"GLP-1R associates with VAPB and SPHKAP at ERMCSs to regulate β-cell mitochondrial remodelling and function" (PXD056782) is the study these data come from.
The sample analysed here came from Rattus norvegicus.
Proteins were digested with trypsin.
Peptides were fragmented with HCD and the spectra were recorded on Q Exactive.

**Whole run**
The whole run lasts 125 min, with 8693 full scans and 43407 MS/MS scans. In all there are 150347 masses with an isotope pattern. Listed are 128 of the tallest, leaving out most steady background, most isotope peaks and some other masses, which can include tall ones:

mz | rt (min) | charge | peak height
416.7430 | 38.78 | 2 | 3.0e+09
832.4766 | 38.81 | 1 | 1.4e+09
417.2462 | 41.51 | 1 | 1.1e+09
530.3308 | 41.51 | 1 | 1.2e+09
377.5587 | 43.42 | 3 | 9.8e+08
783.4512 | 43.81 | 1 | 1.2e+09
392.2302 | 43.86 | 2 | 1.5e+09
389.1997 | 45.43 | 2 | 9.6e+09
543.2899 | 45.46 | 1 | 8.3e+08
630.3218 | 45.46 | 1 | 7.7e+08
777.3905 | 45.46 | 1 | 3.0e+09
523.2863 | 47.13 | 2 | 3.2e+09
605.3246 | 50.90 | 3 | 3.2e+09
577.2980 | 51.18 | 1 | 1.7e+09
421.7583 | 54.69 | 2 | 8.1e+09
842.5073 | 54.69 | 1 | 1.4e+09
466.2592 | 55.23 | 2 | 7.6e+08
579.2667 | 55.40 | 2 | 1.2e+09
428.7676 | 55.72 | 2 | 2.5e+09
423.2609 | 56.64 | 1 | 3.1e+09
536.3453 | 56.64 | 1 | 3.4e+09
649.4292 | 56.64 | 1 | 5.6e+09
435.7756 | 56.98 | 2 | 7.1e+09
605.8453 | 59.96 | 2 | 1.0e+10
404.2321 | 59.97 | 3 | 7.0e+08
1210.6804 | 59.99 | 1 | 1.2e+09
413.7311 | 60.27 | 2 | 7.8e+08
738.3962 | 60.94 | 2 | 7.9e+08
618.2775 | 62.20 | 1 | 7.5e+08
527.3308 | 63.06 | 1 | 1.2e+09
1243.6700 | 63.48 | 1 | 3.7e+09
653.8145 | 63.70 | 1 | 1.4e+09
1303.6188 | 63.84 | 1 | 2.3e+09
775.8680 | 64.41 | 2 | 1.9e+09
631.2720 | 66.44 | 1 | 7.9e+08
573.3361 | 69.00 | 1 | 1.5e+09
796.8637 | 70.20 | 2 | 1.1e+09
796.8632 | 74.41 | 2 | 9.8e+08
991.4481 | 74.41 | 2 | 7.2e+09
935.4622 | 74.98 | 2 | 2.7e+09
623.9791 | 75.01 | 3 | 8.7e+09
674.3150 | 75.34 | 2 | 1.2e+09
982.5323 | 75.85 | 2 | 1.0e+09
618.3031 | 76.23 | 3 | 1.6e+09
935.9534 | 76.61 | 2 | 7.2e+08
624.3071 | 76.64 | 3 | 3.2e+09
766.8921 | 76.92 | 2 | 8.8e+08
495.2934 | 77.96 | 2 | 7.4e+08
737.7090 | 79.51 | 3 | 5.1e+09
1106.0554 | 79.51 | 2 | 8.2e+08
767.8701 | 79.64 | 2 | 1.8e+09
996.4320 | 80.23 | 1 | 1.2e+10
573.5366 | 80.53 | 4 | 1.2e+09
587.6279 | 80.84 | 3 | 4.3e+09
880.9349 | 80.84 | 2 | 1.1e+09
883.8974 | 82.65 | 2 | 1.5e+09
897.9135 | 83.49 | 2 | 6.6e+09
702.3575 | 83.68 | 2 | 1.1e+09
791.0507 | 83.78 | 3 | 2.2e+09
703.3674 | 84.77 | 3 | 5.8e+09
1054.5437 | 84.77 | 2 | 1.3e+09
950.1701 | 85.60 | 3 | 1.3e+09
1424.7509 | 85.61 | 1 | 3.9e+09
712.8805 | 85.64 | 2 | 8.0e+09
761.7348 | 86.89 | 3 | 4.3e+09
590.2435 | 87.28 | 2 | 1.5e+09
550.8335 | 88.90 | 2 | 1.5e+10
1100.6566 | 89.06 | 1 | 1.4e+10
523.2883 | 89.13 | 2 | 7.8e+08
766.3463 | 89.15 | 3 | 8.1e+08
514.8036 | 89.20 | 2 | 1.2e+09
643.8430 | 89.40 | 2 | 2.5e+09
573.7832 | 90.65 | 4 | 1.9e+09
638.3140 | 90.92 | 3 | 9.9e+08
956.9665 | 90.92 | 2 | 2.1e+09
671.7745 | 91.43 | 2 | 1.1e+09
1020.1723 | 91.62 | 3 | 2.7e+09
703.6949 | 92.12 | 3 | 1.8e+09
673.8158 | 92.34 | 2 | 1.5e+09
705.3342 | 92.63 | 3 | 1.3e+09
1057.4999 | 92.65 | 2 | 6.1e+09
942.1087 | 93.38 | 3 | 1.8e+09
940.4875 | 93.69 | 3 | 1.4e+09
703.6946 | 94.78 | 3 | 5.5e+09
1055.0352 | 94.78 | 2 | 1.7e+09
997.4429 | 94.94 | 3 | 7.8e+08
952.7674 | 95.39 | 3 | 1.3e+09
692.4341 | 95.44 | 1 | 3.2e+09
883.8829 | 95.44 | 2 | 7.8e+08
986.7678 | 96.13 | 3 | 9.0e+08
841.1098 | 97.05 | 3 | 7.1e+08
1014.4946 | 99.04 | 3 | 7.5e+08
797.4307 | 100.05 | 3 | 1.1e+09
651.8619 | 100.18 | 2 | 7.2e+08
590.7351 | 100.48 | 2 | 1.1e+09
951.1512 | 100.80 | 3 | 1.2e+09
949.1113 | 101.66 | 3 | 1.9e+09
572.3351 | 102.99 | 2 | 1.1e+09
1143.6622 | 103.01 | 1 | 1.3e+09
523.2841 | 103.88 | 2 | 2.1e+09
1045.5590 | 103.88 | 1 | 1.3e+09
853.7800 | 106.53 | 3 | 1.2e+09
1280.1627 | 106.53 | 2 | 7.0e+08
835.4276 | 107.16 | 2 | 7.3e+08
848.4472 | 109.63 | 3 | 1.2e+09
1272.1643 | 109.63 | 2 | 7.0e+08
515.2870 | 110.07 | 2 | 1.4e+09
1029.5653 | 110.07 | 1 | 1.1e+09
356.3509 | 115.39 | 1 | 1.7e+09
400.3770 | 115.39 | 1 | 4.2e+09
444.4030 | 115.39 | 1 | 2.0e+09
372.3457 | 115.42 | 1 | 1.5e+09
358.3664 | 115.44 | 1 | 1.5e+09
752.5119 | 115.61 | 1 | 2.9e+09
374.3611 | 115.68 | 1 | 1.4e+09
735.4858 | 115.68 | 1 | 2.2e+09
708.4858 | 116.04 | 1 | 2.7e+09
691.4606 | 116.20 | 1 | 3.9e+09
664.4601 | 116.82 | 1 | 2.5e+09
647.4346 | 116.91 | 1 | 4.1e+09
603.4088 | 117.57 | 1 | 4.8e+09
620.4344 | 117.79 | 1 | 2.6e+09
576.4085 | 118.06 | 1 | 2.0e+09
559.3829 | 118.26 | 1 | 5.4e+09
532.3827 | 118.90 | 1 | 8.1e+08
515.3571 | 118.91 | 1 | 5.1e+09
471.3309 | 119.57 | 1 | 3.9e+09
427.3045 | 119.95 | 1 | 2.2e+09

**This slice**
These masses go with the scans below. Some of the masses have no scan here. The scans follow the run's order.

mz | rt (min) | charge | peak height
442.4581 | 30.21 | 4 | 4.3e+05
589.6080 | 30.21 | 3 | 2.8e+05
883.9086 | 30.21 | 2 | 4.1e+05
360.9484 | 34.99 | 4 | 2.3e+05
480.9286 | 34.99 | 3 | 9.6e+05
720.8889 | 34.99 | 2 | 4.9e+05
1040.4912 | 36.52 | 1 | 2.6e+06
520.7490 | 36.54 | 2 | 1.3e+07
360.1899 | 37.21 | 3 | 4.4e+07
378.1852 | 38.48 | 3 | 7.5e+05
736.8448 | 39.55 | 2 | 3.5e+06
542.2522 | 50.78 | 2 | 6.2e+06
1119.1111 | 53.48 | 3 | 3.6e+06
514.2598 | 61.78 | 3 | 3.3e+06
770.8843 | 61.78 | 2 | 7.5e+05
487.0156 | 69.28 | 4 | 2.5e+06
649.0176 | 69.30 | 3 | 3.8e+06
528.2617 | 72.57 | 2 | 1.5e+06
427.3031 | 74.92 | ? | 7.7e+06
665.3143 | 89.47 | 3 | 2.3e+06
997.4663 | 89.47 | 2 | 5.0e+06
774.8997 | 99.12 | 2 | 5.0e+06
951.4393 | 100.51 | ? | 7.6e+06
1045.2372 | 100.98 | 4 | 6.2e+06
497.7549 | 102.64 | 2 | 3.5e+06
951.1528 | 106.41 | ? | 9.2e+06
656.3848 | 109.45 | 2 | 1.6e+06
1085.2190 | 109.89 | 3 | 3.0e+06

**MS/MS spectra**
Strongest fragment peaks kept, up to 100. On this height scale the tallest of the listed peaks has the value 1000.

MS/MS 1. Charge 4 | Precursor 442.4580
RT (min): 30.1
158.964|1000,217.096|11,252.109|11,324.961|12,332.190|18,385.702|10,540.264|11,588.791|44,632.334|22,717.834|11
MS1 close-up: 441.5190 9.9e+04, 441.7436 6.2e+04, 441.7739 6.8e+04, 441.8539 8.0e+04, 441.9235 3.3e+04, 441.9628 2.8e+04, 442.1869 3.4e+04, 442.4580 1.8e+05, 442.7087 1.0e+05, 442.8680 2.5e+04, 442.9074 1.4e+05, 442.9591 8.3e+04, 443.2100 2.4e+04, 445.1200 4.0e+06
Best hit: FNAEEPHDKETHGQK
Assignment confidence: 0.90
Explained peaks: y3+ 332.190, y9++ 540.264, y10++ 588.791, y12++ 717.834

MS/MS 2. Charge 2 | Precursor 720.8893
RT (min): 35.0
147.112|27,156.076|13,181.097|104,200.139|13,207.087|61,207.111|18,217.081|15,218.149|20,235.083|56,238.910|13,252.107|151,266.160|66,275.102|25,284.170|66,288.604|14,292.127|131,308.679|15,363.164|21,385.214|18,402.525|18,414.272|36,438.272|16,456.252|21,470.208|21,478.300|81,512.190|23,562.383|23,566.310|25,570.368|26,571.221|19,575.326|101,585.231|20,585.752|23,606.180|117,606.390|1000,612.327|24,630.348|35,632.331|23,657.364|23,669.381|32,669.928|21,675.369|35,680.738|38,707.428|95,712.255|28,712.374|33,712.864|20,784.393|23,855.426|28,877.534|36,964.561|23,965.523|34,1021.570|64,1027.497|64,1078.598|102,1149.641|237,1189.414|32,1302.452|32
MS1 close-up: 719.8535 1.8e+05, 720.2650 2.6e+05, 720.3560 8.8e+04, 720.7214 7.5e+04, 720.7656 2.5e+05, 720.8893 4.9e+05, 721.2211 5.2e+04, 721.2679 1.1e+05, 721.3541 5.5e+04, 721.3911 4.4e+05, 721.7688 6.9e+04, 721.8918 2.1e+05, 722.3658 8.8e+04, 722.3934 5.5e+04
Best hit: YQAGGSGIHRPVAK
Assignment confidence: 0.99
Explained peaks: y1+ 147.112, y2+ 218.149, y4+ 414.272, y5+ 570.368, y6+ 707.428, y8+ 877.534, y9+ 964.561, y10+ 1021.570, y11+ 1078.598, y12+ 1149.641, y12++ 575.326, b2+ 292.127, b3+ 363.164, b10+ 1027.497, y2-H2O+ 200.139, y12-H2O++ 566.310, y13-H2O++ 630.348, b2-NH3+ 275.102, prec-NH3++ 712.374

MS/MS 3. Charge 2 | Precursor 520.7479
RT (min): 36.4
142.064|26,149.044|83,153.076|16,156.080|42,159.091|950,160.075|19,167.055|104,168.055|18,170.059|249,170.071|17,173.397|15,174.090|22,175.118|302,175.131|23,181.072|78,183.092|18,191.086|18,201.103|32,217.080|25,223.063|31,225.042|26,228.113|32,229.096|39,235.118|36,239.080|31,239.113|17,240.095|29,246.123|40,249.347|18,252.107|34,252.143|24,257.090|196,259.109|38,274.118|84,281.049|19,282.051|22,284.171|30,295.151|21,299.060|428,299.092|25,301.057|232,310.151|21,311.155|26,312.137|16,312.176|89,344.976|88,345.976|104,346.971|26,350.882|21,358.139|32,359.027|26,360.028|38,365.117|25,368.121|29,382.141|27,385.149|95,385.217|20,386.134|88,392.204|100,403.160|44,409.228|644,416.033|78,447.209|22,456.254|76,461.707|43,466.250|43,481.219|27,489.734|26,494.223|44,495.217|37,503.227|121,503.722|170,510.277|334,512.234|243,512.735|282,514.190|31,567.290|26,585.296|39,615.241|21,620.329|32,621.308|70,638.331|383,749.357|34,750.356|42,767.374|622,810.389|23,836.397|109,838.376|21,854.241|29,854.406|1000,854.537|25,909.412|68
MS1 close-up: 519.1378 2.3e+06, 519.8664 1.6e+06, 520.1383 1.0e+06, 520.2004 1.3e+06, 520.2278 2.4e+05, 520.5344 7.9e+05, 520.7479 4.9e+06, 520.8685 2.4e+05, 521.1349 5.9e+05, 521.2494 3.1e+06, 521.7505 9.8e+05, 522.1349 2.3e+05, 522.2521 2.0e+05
Best hit: WSEQTPHR
Assignment confidence: 0.99
Explained peaks: y1+ 175.118, y2+ 312.176, y3+ 409.228, y4+ 510.277, y5+ 638.331, y6+ 767.374, y7+ 854.406, b2+ 274.118, b3+ 403.160, y2-NH3+ 295.151, y3-NH3+ 392.204, y5-NH3+ 621.308, y5-NH3++ 311.155, y6-H2O+ 749.357, y7-H2O+ 836.397, b3-H2O+ 385.149, b4-NH3+ 514.190, b5-NH3+ 615.241, a2+ 246.123, prec-NH3++ 512.234, internal SE 217.080, internal PH 235.118, imm W 159.091, prec-NH3++ 13C 512.735

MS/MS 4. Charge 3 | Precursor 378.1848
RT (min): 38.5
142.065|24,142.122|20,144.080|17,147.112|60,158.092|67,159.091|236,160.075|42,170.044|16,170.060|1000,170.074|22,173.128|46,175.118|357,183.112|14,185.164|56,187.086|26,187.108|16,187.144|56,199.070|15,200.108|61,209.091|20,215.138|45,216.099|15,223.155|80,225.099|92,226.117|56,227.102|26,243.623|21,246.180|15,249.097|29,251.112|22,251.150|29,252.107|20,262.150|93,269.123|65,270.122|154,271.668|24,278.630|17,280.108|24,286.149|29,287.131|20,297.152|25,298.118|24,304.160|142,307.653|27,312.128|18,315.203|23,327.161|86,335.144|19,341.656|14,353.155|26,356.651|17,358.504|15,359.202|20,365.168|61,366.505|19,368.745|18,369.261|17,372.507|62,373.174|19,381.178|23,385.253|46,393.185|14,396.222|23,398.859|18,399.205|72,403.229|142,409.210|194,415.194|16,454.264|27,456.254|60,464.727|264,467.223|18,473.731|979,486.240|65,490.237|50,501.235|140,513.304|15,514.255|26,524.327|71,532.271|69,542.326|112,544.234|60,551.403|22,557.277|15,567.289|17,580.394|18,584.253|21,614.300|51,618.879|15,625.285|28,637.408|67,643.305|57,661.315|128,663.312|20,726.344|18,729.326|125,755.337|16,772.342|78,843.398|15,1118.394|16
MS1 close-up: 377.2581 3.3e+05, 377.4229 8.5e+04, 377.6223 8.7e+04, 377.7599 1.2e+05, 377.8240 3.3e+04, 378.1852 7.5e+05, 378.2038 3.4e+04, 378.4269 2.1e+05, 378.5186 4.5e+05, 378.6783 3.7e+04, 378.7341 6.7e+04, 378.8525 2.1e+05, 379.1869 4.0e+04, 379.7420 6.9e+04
Best hit: WEREEVER
Assignment confidence: 0.98
Explained peaks: y1+ 175.118, y2+ 304.160, y3+ 403.229, y4+ 532.271, y5+ 661.315, y6++ 409.210, y7++ 473.731, b6++ 415.194, y1-NH3+ 158.092, y2-H2O+ 286.149, y2-NH3+ 287.131, y4-H2O+ 514.255, y5-H2O+ 643.305, y7-H2O++ 464.727, b2-H2O+ 298.118, b5-H2O++ 356.651, prec-NH3+++ 372.507, internal EREE 544.234, imm W 159.091

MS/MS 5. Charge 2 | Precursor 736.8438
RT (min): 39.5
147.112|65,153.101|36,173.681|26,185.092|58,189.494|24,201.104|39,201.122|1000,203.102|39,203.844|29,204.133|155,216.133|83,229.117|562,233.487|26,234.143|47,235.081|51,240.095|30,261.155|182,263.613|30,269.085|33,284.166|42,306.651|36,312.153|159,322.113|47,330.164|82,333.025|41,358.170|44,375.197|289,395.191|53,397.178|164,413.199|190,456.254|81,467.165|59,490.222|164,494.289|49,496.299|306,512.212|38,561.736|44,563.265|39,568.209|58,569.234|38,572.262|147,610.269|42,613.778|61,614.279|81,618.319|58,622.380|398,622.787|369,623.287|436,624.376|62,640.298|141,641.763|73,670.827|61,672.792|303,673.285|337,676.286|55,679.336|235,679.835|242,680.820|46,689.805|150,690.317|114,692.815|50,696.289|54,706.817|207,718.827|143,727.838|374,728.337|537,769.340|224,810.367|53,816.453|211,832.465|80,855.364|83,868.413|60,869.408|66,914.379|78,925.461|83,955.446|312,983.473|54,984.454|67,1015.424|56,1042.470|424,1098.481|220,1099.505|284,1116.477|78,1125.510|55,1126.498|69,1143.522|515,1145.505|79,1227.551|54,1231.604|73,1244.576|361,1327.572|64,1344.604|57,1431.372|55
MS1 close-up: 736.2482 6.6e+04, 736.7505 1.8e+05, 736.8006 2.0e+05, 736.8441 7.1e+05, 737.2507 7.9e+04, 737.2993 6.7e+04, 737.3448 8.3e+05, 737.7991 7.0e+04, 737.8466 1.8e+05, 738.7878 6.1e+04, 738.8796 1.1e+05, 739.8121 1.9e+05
Best hit: DLTTSSVEKDNGGK with a sodium ion in place of a proton (+21.982 Da) (unlocalised)
Assignment confidence: 0.90
Explained peaks: y1+ 147.112, y2+ 204.133, y3+ 261.155, y4+ 375.197, y5+ 490.222, y6+ 618.319, y7+ 769.340, y8+ 868.413, y9+ 955.446, y10+ 1042.470, y11+ 1143.522, y11++ 572.262, y12+ 1244.576, y12++ 622.787, y13++ 679.336, b2+ 229.117, b3+ 330.164, b8+ 855.364, b9+ 983.473, b10+ 1098.481, y4-NH3+ 358.170, y11-H2O+ 1125.510, y11-NH3+ 1126.498, y11-H2O++ 563.265, y12-NH3+ 1227.551, y12-H2O++ 613.778, y12-NH3++ 614.279, y13-NH3++ 670.827, b3-H2O+ 312.153, b4-H2O+ 413.199, a2+ 201.122, prec-H2O++ 727.838, prec-NH3++ 728.337, internal TT-H2O 185.092, internal TT 203.102, y12++ 13C 623.287, y13++ 13C 679.835

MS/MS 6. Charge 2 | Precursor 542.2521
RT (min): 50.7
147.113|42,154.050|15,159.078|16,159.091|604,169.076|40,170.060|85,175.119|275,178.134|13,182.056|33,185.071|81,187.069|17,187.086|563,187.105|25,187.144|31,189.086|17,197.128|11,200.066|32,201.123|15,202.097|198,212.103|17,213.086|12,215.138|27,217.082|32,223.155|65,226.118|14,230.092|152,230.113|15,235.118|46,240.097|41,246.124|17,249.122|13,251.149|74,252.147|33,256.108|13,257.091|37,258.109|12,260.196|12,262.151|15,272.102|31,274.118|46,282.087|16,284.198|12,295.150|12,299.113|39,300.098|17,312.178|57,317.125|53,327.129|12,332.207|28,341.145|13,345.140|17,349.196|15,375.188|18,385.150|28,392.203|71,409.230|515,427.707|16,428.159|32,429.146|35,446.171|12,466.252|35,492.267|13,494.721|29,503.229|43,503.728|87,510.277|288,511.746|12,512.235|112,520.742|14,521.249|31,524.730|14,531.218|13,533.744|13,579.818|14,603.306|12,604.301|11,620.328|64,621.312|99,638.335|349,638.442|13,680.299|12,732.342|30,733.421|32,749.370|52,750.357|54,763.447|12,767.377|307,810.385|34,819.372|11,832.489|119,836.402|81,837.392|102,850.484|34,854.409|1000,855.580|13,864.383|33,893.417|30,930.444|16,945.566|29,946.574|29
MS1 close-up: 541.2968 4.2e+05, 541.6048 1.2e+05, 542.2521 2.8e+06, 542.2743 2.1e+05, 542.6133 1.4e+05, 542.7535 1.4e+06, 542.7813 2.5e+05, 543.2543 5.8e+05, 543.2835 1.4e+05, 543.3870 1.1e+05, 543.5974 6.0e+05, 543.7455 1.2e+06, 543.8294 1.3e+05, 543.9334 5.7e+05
Relative to scan 3, this peptide measures about 43.01 Da heavier. The peaks in common include scan 3's y1+, y2+, y3+, y4+, y5+, y6+ and y7+. Moved by the same mass: scan 3's b2+ to 317.125.
Best hit: [+43.0058]-WSEQTPHR
Assignment confidence: 0.85
Explained peaks: y1+ 175.119, y2+ 312.178, y3+ 409.230, y4+ 510.277, y5+ 638.335, y6+ 767.377, y7+ 854.409, y7++ 427.707, b1+ 230.092, b2+ 317.125, y2-NH3+ 295.150, y3-NH3+ 392.203, y4-H2O+ 492.267, y5-H2O+ 620.328, y5-NH3+ 621.312, y6-H2O+ 749.370, y6-NH3+ 750.357, y6-H2O++ 375.188, y7-H2O+ 836.402, b2-H2O+ 299.113, b3-H2O+ 428.159, a1+ 202.097, internal SE-CO 189.086, internal QT-H2O 212.103, internal SE 217.082, internal QT 230.113, internal PH 235.118, internal EQ-H2O 240.097, internal EQ 258.109, internal SEQ-H2O 327.129, internal SEQ 345.140, imm W 159.091

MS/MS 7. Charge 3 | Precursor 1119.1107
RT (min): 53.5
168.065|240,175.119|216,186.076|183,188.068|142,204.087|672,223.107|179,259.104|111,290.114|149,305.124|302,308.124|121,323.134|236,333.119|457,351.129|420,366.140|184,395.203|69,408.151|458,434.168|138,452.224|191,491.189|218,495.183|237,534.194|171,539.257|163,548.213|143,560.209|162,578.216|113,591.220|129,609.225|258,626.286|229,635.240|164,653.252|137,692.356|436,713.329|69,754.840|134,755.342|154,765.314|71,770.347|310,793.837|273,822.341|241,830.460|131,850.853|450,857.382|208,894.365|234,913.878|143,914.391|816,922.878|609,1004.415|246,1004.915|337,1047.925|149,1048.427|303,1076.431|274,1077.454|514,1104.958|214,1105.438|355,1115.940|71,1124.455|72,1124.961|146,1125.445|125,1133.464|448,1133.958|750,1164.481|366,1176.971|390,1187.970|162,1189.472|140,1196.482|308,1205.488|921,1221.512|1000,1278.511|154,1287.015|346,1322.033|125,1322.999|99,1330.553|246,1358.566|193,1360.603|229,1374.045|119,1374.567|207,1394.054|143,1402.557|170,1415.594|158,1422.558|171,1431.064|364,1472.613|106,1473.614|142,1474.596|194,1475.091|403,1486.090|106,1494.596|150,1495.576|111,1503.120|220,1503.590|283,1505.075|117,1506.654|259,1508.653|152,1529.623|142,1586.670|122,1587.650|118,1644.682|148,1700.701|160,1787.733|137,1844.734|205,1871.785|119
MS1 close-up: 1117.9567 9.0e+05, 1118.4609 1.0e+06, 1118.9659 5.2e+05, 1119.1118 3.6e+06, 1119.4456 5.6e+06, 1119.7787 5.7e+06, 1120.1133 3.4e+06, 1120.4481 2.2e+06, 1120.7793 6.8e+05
Best hit: [+43.0058]-GSYGSGGSSYGSGGGSYGSGGGGGGHGSYGSGSSSGGYR
Assignment confidence: 0.65
Explained peaks: y1+ 175.119, y3+ 395.203, y4+ 452.224, y5+ 539.257, y6+ 626.286, y7+ 713.329, y8+ 770.347, y9+ 857.382, y10+ 914.391, y11+ 1077.454, y12+ 1164.481, y13+ 1221.512, y14+ 1358.566, y15+ 1415.594, y16+ 1472.613, y17+ 1529.623, y17++ 765.314, y18+ 1586.670, y18++ 793.837, y19++ 822.341, y20+ 1700.701, y20++ 850.853, y21+ 1787.733, y21++ 894.365, y22+ 1844.734, y22++ 922.878, y23++ 1004.415, y24++ 1047.925, y25++ 1076.431, y26++ 1104.958, y27++ 1133.464, y28++ 1176.971, y29++ 1205.488, y30++ 1287.015, y31++ 1330.553, y32++ 1374.045, y33++ 1402.557, y34++ 1431.064, y35++ 1474.596, y36++ 1503.120, b2+ 188.068, b3+ 351.129, b4+ 408.151, b5+ 495.183, b7+ 609.225, y22-H2O++ 913.878, y27-H2O++ 1124.455, y27-NH3++ 1124.961, y29-H2O++ 1196.482, y30-NH3++ 1278.511, y31-NH3++ 1322.033, y33-NH3++ 1394.054, y34-NH3++ 1422.558, y36-NH3++ 1494.596, b3-H2O+ 333.119, b6-H2O+ 534.194, b7-H2O+ 591.220, a3+ 323.134, internal GSGG 259.104, internal SYG-H2O 290.114, internal SYG 308.124, y23++ 13C 1004.915, y24++ 13C 1048.427, y27++ 13C 1133.958, y16+ 13C 1473.614, y35++ 13C 1475.091

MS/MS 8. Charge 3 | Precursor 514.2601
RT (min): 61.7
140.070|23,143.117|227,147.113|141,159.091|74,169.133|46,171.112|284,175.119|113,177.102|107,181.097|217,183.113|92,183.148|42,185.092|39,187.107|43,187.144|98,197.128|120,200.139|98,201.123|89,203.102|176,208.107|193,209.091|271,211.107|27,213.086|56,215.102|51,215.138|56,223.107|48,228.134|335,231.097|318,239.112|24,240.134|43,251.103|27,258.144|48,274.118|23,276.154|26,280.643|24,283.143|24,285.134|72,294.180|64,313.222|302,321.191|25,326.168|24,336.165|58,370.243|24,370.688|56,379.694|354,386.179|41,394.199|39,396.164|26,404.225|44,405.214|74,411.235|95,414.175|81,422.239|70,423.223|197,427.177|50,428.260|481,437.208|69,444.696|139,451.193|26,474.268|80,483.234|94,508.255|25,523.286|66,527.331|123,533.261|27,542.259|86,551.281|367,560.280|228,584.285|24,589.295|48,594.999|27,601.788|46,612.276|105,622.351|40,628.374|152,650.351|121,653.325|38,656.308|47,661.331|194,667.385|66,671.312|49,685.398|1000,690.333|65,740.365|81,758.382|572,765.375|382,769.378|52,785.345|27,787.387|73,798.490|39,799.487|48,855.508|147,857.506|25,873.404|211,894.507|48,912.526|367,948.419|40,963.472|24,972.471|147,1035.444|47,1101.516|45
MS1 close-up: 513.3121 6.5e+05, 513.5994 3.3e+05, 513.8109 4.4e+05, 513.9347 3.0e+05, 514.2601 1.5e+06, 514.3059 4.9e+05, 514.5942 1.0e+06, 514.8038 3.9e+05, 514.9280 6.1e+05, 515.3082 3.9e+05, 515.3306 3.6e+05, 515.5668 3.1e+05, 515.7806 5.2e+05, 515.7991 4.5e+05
Best hit: QPITEVDPTHFEK
Assignment confidence: 0.99
Explained peaks: y1+ 147.113, y2+ 276.154, y3+ 423.223, y4+ 560.280, y4++ 280.643, y5+ 661.331, y6+ 758.382, y6++ 379.694, y7+ 873.404, y7++ 437.208, y8+ 972.471, y9+ 1101.516, y10++ 601.788, y2-H2O+ 258.144, y3-H2O+ 405.214, y6-H2O+ 740.365, y6-H2O++ 370.688, y9-H2O++ 542.259, b2-H2O+ 208.107, b2-NH3+ 209.091, b3-H2O+ 321.191, b4-H2O+ 422.239, b5-H2O+ 551.281, b6-H2O+ 650.351, b7-H2O+ 765.375, b9-H2O+ 963.472, prec-H2O+++ 508.255, internal PTH 336.165, internal THF 386.179, internal HFE-H2O 396.164, internal HFE 414.175, internal DPTH 451.193, internal PTHF 483.234, internal PTHFE 612.276

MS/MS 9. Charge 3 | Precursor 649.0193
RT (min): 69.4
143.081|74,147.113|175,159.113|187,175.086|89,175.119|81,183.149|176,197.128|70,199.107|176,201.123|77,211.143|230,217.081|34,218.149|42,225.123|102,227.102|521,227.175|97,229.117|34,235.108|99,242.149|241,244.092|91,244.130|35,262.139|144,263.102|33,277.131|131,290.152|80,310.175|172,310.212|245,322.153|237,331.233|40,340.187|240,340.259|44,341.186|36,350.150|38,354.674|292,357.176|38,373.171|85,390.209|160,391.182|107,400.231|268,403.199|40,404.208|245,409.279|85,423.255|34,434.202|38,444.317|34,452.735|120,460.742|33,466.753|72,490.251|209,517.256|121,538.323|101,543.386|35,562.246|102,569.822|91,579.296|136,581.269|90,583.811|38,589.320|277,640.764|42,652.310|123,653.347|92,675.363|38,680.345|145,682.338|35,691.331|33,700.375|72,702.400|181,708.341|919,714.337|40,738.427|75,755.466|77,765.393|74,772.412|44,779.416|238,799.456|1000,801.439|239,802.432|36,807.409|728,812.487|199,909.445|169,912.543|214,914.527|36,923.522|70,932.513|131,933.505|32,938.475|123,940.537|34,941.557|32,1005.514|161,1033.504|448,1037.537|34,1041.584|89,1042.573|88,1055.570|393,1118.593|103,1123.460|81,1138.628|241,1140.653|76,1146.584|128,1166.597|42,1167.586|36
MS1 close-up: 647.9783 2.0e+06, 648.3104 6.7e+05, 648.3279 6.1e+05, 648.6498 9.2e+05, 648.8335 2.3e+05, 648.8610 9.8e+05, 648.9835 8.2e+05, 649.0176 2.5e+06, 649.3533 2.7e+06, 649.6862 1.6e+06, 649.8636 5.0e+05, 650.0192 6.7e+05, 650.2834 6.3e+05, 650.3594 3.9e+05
Best hit: GHRVEEVPELPLVVEDK
Assignment confidence: 0.99
Explained peaks: y1+ 147.113, y2+ 262.139, y3+ 391.182, y4+ 490.251, y5+ 589.320, y6+ 702.400, y7+ 799.456, y7++ 400.231, y8+ 912.543, y9+ 1041.584, y10+ 1138.628, y10++ 569.822, b5+ 579.296, b5++ 290.152, b6+ 708.341, b6++ 354.674, b7+ 807.409, b7++ 404.208, b8++ 452.735, b9+ 1033.504, b9++ 517.256, b10+ 1146.584, y2-H2O+ 244.130, y3-H2O+ 373.171, y12-NH3++ 675.363, a6+ 680.345, a7+ 779.416, a9+ 1005.514, a10+ 1118.593, internal LP-CO 183.149, internal VP 197.128, internal PE-CO 199.107, internal VE-CO 201.123, internal LP 211.143, internal PE 227.102, internal VE 229.117, internal PLV 310.212, internal PEL 340.187, internal PLVV 409.279, internal PLVVE 538.323, internal PLVVED 653.347

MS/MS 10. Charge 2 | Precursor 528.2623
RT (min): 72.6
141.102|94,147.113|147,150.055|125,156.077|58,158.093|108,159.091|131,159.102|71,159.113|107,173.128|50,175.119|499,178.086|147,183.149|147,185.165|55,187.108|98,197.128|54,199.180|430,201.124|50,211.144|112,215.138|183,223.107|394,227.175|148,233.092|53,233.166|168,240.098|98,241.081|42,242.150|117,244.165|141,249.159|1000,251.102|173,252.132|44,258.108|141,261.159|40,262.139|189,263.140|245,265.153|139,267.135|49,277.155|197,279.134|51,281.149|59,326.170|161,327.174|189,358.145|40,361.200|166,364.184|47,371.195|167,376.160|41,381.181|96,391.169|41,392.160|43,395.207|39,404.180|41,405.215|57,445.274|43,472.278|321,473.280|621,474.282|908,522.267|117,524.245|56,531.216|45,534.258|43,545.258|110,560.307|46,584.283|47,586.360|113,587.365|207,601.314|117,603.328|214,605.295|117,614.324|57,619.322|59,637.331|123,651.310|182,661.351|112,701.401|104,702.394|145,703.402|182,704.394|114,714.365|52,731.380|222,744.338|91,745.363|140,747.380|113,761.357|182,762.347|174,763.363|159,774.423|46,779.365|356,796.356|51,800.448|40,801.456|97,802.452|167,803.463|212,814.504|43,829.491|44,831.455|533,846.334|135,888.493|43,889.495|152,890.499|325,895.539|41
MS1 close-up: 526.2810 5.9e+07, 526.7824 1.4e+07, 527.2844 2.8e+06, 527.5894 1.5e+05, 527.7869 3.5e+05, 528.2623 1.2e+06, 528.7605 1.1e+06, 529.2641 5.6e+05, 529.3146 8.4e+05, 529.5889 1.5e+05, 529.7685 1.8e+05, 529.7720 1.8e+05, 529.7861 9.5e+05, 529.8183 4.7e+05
Best hit: LQYEMPFK
Assignment confidence: 0.45
Explained peaks: y1+ 147.113, y4+ 522.267, y5+ 651.310, b2+ 242.150, b3+ 405.215, b4+ 534.258, b6+ 762.347, y2-NH3+ 277.155, y6-H2O+ 796.356, b6-H2O+ 744.338

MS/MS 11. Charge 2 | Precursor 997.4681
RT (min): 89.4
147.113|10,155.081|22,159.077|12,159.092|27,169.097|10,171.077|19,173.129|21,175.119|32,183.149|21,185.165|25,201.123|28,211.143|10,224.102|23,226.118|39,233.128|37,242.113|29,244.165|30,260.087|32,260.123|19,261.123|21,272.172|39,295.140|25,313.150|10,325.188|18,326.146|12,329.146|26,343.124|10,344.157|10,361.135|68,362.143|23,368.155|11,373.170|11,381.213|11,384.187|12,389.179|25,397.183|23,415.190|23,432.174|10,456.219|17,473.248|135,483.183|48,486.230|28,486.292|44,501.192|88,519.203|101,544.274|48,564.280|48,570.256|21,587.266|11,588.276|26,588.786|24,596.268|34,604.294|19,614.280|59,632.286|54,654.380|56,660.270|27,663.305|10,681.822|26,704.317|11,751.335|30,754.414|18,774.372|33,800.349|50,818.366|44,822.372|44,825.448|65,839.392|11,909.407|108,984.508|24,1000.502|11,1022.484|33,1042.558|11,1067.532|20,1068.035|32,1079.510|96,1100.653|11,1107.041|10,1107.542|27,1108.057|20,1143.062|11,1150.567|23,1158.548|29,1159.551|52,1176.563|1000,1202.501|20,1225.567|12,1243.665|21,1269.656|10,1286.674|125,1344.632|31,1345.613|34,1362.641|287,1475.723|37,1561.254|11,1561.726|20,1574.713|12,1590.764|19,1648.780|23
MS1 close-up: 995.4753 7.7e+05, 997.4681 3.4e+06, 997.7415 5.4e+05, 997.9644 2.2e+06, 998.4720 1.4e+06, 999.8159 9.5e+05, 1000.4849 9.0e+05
Best hit: SATSGDIWPGLSAYDNSPR
Assignment confidence: 0.99
Explained peaks: y1+ 175.119, y2+ 272.172, y4+ 473.248, y5+ 588.276, y6+ 751.335, y7+ 822.372, y8+ 909.407, y9+ 1022.484, y10+ 1079.510, y11+ 1176.563, y11++ 588.786, y12+ 1362.641, y12++ 681.822, y13+ 1475.723, y14+ 1590.764, b2+ 159.077, b3+ 260.123, b6+ 519.203, b7+ 632.286, b8+ 818.366, y4-NH3+ 456.219, y5-H2O+ 570.256, y11-H2O+ 1158.548, y12-H2O+ 1344.632, y12-NH3+ 1345.613, b3-H2O+ 242.113, b4-H2O+ 329.146, b6-H2O+ 501.192, b7-H2O+ 614.280, b8-H2O+ 800.349, a7+ 604.294, internal PG 155.081, internal LS-CO 173.129, internal LS 201.123, internal SGD 260.087, internal TSGD 361.135, internal SGDI 373.170, imm W 159.092

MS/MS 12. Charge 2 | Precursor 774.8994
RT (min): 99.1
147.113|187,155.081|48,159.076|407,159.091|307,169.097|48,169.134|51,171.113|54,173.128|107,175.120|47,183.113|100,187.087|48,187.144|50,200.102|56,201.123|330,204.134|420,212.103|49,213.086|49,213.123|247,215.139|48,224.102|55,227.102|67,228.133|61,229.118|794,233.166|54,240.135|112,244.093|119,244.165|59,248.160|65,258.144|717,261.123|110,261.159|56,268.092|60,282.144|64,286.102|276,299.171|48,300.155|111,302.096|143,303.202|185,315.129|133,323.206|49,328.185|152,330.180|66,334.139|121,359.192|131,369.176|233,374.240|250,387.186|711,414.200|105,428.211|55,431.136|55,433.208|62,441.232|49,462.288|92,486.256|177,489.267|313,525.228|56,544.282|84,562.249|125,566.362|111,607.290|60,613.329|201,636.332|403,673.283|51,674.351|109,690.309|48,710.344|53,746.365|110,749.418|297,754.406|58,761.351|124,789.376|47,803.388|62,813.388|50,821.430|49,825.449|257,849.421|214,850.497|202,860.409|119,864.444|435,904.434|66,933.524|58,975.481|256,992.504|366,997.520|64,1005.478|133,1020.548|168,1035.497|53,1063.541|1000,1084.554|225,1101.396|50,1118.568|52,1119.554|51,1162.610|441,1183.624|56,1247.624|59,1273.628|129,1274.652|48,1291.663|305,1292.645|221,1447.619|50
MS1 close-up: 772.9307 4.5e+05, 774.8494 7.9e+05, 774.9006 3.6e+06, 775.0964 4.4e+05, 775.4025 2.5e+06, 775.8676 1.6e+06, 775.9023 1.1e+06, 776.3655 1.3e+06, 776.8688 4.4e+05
Best hit: SAVEVAQDIFDAVGK
Assignment confidence: 0.99
Explained peaks: y1+ 147.113, y2+ 204.134, y3+ 303.202, y4+ 374.240, y5+ 489.267, y6+ 636.332, y7+ 749.418, y8+ 864.444, y9+ 992.504, y10+ 1063.541, y11+ 1162.610, b2+ 159.076, b3+ 258.144, b4+ 387.186, b5+ 486.256, y9-NH3+ 975.481, b3-H2O+ 240.135, b4-H2O+ 369.176, a4+ 359.192, internal AV 171.113, internal AQ 200.102, internal VE-CO 201.123, internal AVG 228.133, internal VE 229.118, internal IF-CO 233.166, internal QD 244.093, internal IF 261.159, internal AVE-H2O 282.144, internal VAQ 299.171, internal AVE 300.155, internal AQD 315.129, internal VEV 328.185, internal FDA 334.139, internal VAQD 414.200, internal EVAQ 428.211, internal FDAV 433.208
Probable second peptide in the scan: DSTYSM[+15.9949]SSTLTLTK, 2+, precursor 775.87. Ions: y2+ 248.160, y4+ 462.288, y9+ 997.520, y10+ 1084.554, y11+ 1247.624

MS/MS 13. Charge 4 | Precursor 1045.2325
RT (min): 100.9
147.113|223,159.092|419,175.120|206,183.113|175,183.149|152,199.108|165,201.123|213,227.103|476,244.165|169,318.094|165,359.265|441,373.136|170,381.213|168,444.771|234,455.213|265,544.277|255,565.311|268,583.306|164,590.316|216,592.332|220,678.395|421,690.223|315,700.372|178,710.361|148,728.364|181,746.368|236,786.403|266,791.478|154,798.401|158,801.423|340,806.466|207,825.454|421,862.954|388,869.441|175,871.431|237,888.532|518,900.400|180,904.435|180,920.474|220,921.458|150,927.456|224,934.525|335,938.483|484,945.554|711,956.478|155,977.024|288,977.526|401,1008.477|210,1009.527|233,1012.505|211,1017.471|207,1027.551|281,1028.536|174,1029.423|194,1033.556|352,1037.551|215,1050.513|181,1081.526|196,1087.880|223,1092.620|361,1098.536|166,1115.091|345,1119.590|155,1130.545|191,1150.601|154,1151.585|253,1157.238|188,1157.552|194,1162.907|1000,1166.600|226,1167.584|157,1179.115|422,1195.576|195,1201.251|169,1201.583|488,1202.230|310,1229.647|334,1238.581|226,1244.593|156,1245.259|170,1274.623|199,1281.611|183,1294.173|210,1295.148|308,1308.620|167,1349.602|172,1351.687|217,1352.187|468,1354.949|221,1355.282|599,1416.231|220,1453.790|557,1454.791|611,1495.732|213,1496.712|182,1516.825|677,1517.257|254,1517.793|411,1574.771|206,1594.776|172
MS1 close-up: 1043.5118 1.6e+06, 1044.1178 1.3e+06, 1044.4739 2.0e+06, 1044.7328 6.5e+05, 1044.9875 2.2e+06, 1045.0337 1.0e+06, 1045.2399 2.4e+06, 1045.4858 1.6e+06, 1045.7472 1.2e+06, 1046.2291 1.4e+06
Best hit: LCCQEDPELDSDKDETGAYLIDRDPTYFGPILNYLR
Assignment confidence: 0.90
Explained peaks: y1+ 175.120, y4+ 565.311, y5+ 678.395, y6+ 791.478, y7+ 888.532, y7++ 444.771, y8+ 945.554, y9+ 1092.620, y12+ 1453.790, y14++ 862.954, y15++ 920.474, y16++ 977.024, y17++ 1033.556, y18++ 1115.091, y19++ 1150.601, y20++ 1179.115, y21++ 1229.647, y22++ 1294.173, y23++ 1351.687, y29+++ 1130.545, y30+++ 1162.907, y31+++ 1201.251, internal DSD 318.094, internal QED 373.136, internal DPEL 455.213, y16++ 13C 977.526, y31+++ 13C 1201.583, y23++ 13C 1352.187, y12+ 13C 1454.791

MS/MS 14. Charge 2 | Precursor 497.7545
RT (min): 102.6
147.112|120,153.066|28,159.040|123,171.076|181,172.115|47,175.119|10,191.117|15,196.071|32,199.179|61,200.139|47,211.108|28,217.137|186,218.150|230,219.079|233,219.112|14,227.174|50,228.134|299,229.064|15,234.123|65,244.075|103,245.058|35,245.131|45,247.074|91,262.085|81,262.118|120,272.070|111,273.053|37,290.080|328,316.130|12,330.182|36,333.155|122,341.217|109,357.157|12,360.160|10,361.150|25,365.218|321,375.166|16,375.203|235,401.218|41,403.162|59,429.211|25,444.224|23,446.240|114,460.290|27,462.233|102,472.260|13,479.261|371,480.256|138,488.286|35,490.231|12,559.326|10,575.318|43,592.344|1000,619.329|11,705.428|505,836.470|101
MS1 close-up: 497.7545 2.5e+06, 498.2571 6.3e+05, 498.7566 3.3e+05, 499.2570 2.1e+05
Best hit: [+43.0058]-DMILNFAK
Assignment confidence: 0.90
Explained peaks: y1+ 147.112, y2+ 218.150, y3+ 365.218, y4+ 479.261, y5+ 592.344, y6+ 705.428, y7+ 836.470, b1+ 159.040, b2+ 290.080, b3+ 403.162, y2-H2O+ 200.139, y4-NH3+ 462.233, y5-NH3+ 575.318, b2-H2O+ 272.070, a2+ 262.085, a3+ 375.166, internal FA-CO 191.117, internal IL-CO 199.179, internal MI-CO 217.137, internal FA 219.112, internal IL 227.174, internal LN 228.134, internal NF-CO 234.123, internal MI 245.131, internal NF 262.118, internal NFA 333.155, internal ILN 341.217, internal LNF 375.203, internal LNFA 446.240, internal MILN 472.260, internal ILNF 488.286

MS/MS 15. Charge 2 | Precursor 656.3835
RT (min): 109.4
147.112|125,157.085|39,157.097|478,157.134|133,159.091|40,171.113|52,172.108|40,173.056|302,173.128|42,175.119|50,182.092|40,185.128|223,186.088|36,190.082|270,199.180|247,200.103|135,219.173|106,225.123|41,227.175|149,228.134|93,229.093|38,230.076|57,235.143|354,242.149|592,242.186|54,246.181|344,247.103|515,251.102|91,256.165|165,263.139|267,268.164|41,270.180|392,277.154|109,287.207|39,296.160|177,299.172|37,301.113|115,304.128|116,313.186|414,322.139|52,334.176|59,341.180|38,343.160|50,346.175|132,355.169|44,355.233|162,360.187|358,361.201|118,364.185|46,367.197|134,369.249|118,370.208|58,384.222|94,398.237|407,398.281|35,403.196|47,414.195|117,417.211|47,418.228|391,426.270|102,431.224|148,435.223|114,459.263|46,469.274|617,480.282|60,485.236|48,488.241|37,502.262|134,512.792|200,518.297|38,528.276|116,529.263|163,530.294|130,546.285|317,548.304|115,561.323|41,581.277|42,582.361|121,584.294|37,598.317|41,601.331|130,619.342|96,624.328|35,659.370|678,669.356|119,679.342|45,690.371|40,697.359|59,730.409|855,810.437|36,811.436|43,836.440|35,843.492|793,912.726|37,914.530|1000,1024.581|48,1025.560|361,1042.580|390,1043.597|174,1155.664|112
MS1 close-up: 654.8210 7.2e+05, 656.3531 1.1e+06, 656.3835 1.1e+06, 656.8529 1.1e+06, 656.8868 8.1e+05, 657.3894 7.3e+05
Best hit: [+43.0058]-LIQALALQGDVK
Assignment confidence: 0.90
Explained peaks: y1+ 147.112, y2+ 246.181, y4+ 418.228, y5+ 546.285, y6+ 659.370, y7+ 730.409, y8+ 843.492, y9+ 914.530, y10+ 1042.580, y11+ 1155.664, b1+ 157.097, b2+ 270.180, b3+ 398.237, b4+ 469.274, b5+ 582.361, y5-H2O+ 528.276, y5-NH3+ 529.263, y10-H2O+ 1024.581, y10-NH3+ 1025.560, y10-H2O++ 512.792, a2+ 242.186, internal AL-CO 157.134, internal QA-CO 172.108, internal GD 173.056, internal AL 185.128, internal QG 186.088, internal QA 200.103, internal IQ 242.149, internal ALA 256.165, internal LQG 299.172, internal QGD 301.113, internal IQA 313.186, internal ALAL 369.249, internal ALQG 370.208, internal QALA 384.222, internal LQGD 414.195, internal IQAL 426.270

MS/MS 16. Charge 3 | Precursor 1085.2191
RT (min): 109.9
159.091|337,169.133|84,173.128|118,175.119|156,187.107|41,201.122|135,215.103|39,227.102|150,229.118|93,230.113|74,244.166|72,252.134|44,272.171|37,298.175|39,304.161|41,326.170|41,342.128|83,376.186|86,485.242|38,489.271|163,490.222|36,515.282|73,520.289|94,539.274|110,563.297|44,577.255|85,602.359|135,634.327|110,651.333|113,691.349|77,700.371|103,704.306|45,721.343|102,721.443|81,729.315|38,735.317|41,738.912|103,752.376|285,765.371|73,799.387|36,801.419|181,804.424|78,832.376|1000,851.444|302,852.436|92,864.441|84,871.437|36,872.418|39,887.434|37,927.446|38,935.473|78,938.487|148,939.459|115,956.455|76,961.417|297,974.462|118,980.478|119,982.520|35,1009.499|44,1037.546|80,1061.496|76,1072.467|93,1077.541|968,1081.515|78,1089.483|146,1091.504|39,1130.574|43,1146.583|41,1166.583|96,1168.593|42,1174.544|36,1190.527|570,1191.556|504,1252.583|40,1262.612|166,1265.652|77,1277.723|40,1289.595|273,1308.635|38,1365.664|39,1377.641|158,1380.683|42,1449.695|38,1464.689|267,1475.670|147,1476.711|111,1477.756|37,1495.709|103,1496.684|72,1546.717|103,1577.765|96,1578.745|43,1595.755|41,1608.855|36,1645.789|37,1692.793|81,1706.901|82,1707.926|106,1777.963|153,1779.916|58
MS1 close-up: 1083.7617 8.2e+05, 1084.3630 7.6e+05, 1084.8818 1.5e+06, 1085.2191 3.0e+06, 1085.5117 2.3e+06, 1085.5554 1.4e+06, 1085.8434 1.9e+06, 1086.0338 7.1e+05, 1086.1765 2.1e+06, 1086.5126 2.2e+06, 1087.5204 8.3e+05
Best hit: LLDFLLQPSHLQAMVAWVTQEPSASGEER as its M+1 isotope
Assignment confidence: 0.98
Explained peaks: y1+ 175.119, y2+ 304.161, y4+ 490.222, y5+ 577.255, y7+ 735.317, y8+ 832.376, y9+ 961.417, y10+ 1089.483, y11+ 1190.527, y12+ 1289.595, y13+ 1475.670, y14+ 1546.717, y15+ 1645.789, b4+ 489.271, b5+ 602.359, b11+ 1277.723, b13++ 738.912, b14++ 804.424, b15+ 1706.901, b16+ 1777.963, b17++ 982.520, y10-NH3+ 1072.467, internal LDF 376.186, internal PSHLQA 634.327, imm W 159.091

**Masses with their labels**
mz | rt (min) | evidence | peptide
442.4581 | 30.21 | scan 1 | FNAEEPHDKETHGQK
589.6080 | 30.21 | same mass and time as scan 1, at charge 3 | FNAEEPHDKETHGQK
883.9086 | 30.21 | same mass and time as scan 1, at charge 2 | FNAEEPHDKETHGQK
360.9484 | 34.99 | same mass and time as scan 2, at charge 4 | YQAGGSGIHRPVAK
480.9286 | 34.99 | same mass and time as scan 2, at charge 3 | YQAGGSGIHRPVAK
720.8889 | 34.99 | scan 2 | YQAGGSGIHRPVAK
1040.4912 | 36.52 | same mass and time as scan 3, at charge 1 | WSEQTPHR
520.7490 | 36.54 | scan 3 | WSEQTPHR
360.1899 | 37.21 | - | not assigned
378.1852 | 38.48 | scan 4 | WEREEVER
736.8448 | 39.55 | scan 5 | DLTTSSVEKDNGGK with a sodium ion in place of a proton (+21.982 Da); the site is not settled
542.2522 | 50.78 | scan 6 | [+43.0058]-WSEQTPHR
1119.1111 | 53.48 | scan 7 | [+43.0058]-GSYGSGGSSYGSGGGSYGSGGGGGGHGSYGSGSSSGGYR (uncertain)
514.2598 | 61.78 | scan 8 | QPITEVDPTHFEK
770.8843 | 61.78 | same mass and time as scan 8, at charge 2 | QPITEVDPTHFEK
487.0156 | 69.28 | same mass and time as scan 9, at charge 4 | GHRVEEVPELPLVVEDK
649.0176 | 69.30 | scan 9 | GHRVEEVPELPLVVEDK
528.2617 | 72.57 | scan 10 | LQYEMPFK (only a guess)
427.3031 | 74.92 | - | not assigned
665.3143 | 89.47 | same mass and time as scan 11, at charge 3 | SATSGDIWPGLSAYDNSPR
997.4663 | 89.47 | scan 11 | SATSGDIWPGLSAYDNSPR
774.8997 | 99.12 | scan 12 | SAVEVAQDIFDAVGK
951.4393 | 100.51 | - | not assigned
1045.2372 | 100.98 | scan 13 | LCCQEDPELDSDKDETGAYLIDRDPTYFGPILNYLR
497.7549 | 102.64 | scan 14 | [+43.0058]-DMILNFAK
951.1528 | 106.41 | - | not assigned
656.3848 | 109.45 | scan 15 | [+43.0058]-LIQALALQGDVK
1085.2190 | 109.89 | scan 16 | LLDFLLQPSHLQAMVAWVTQEPSASGEER as its M+1 isotope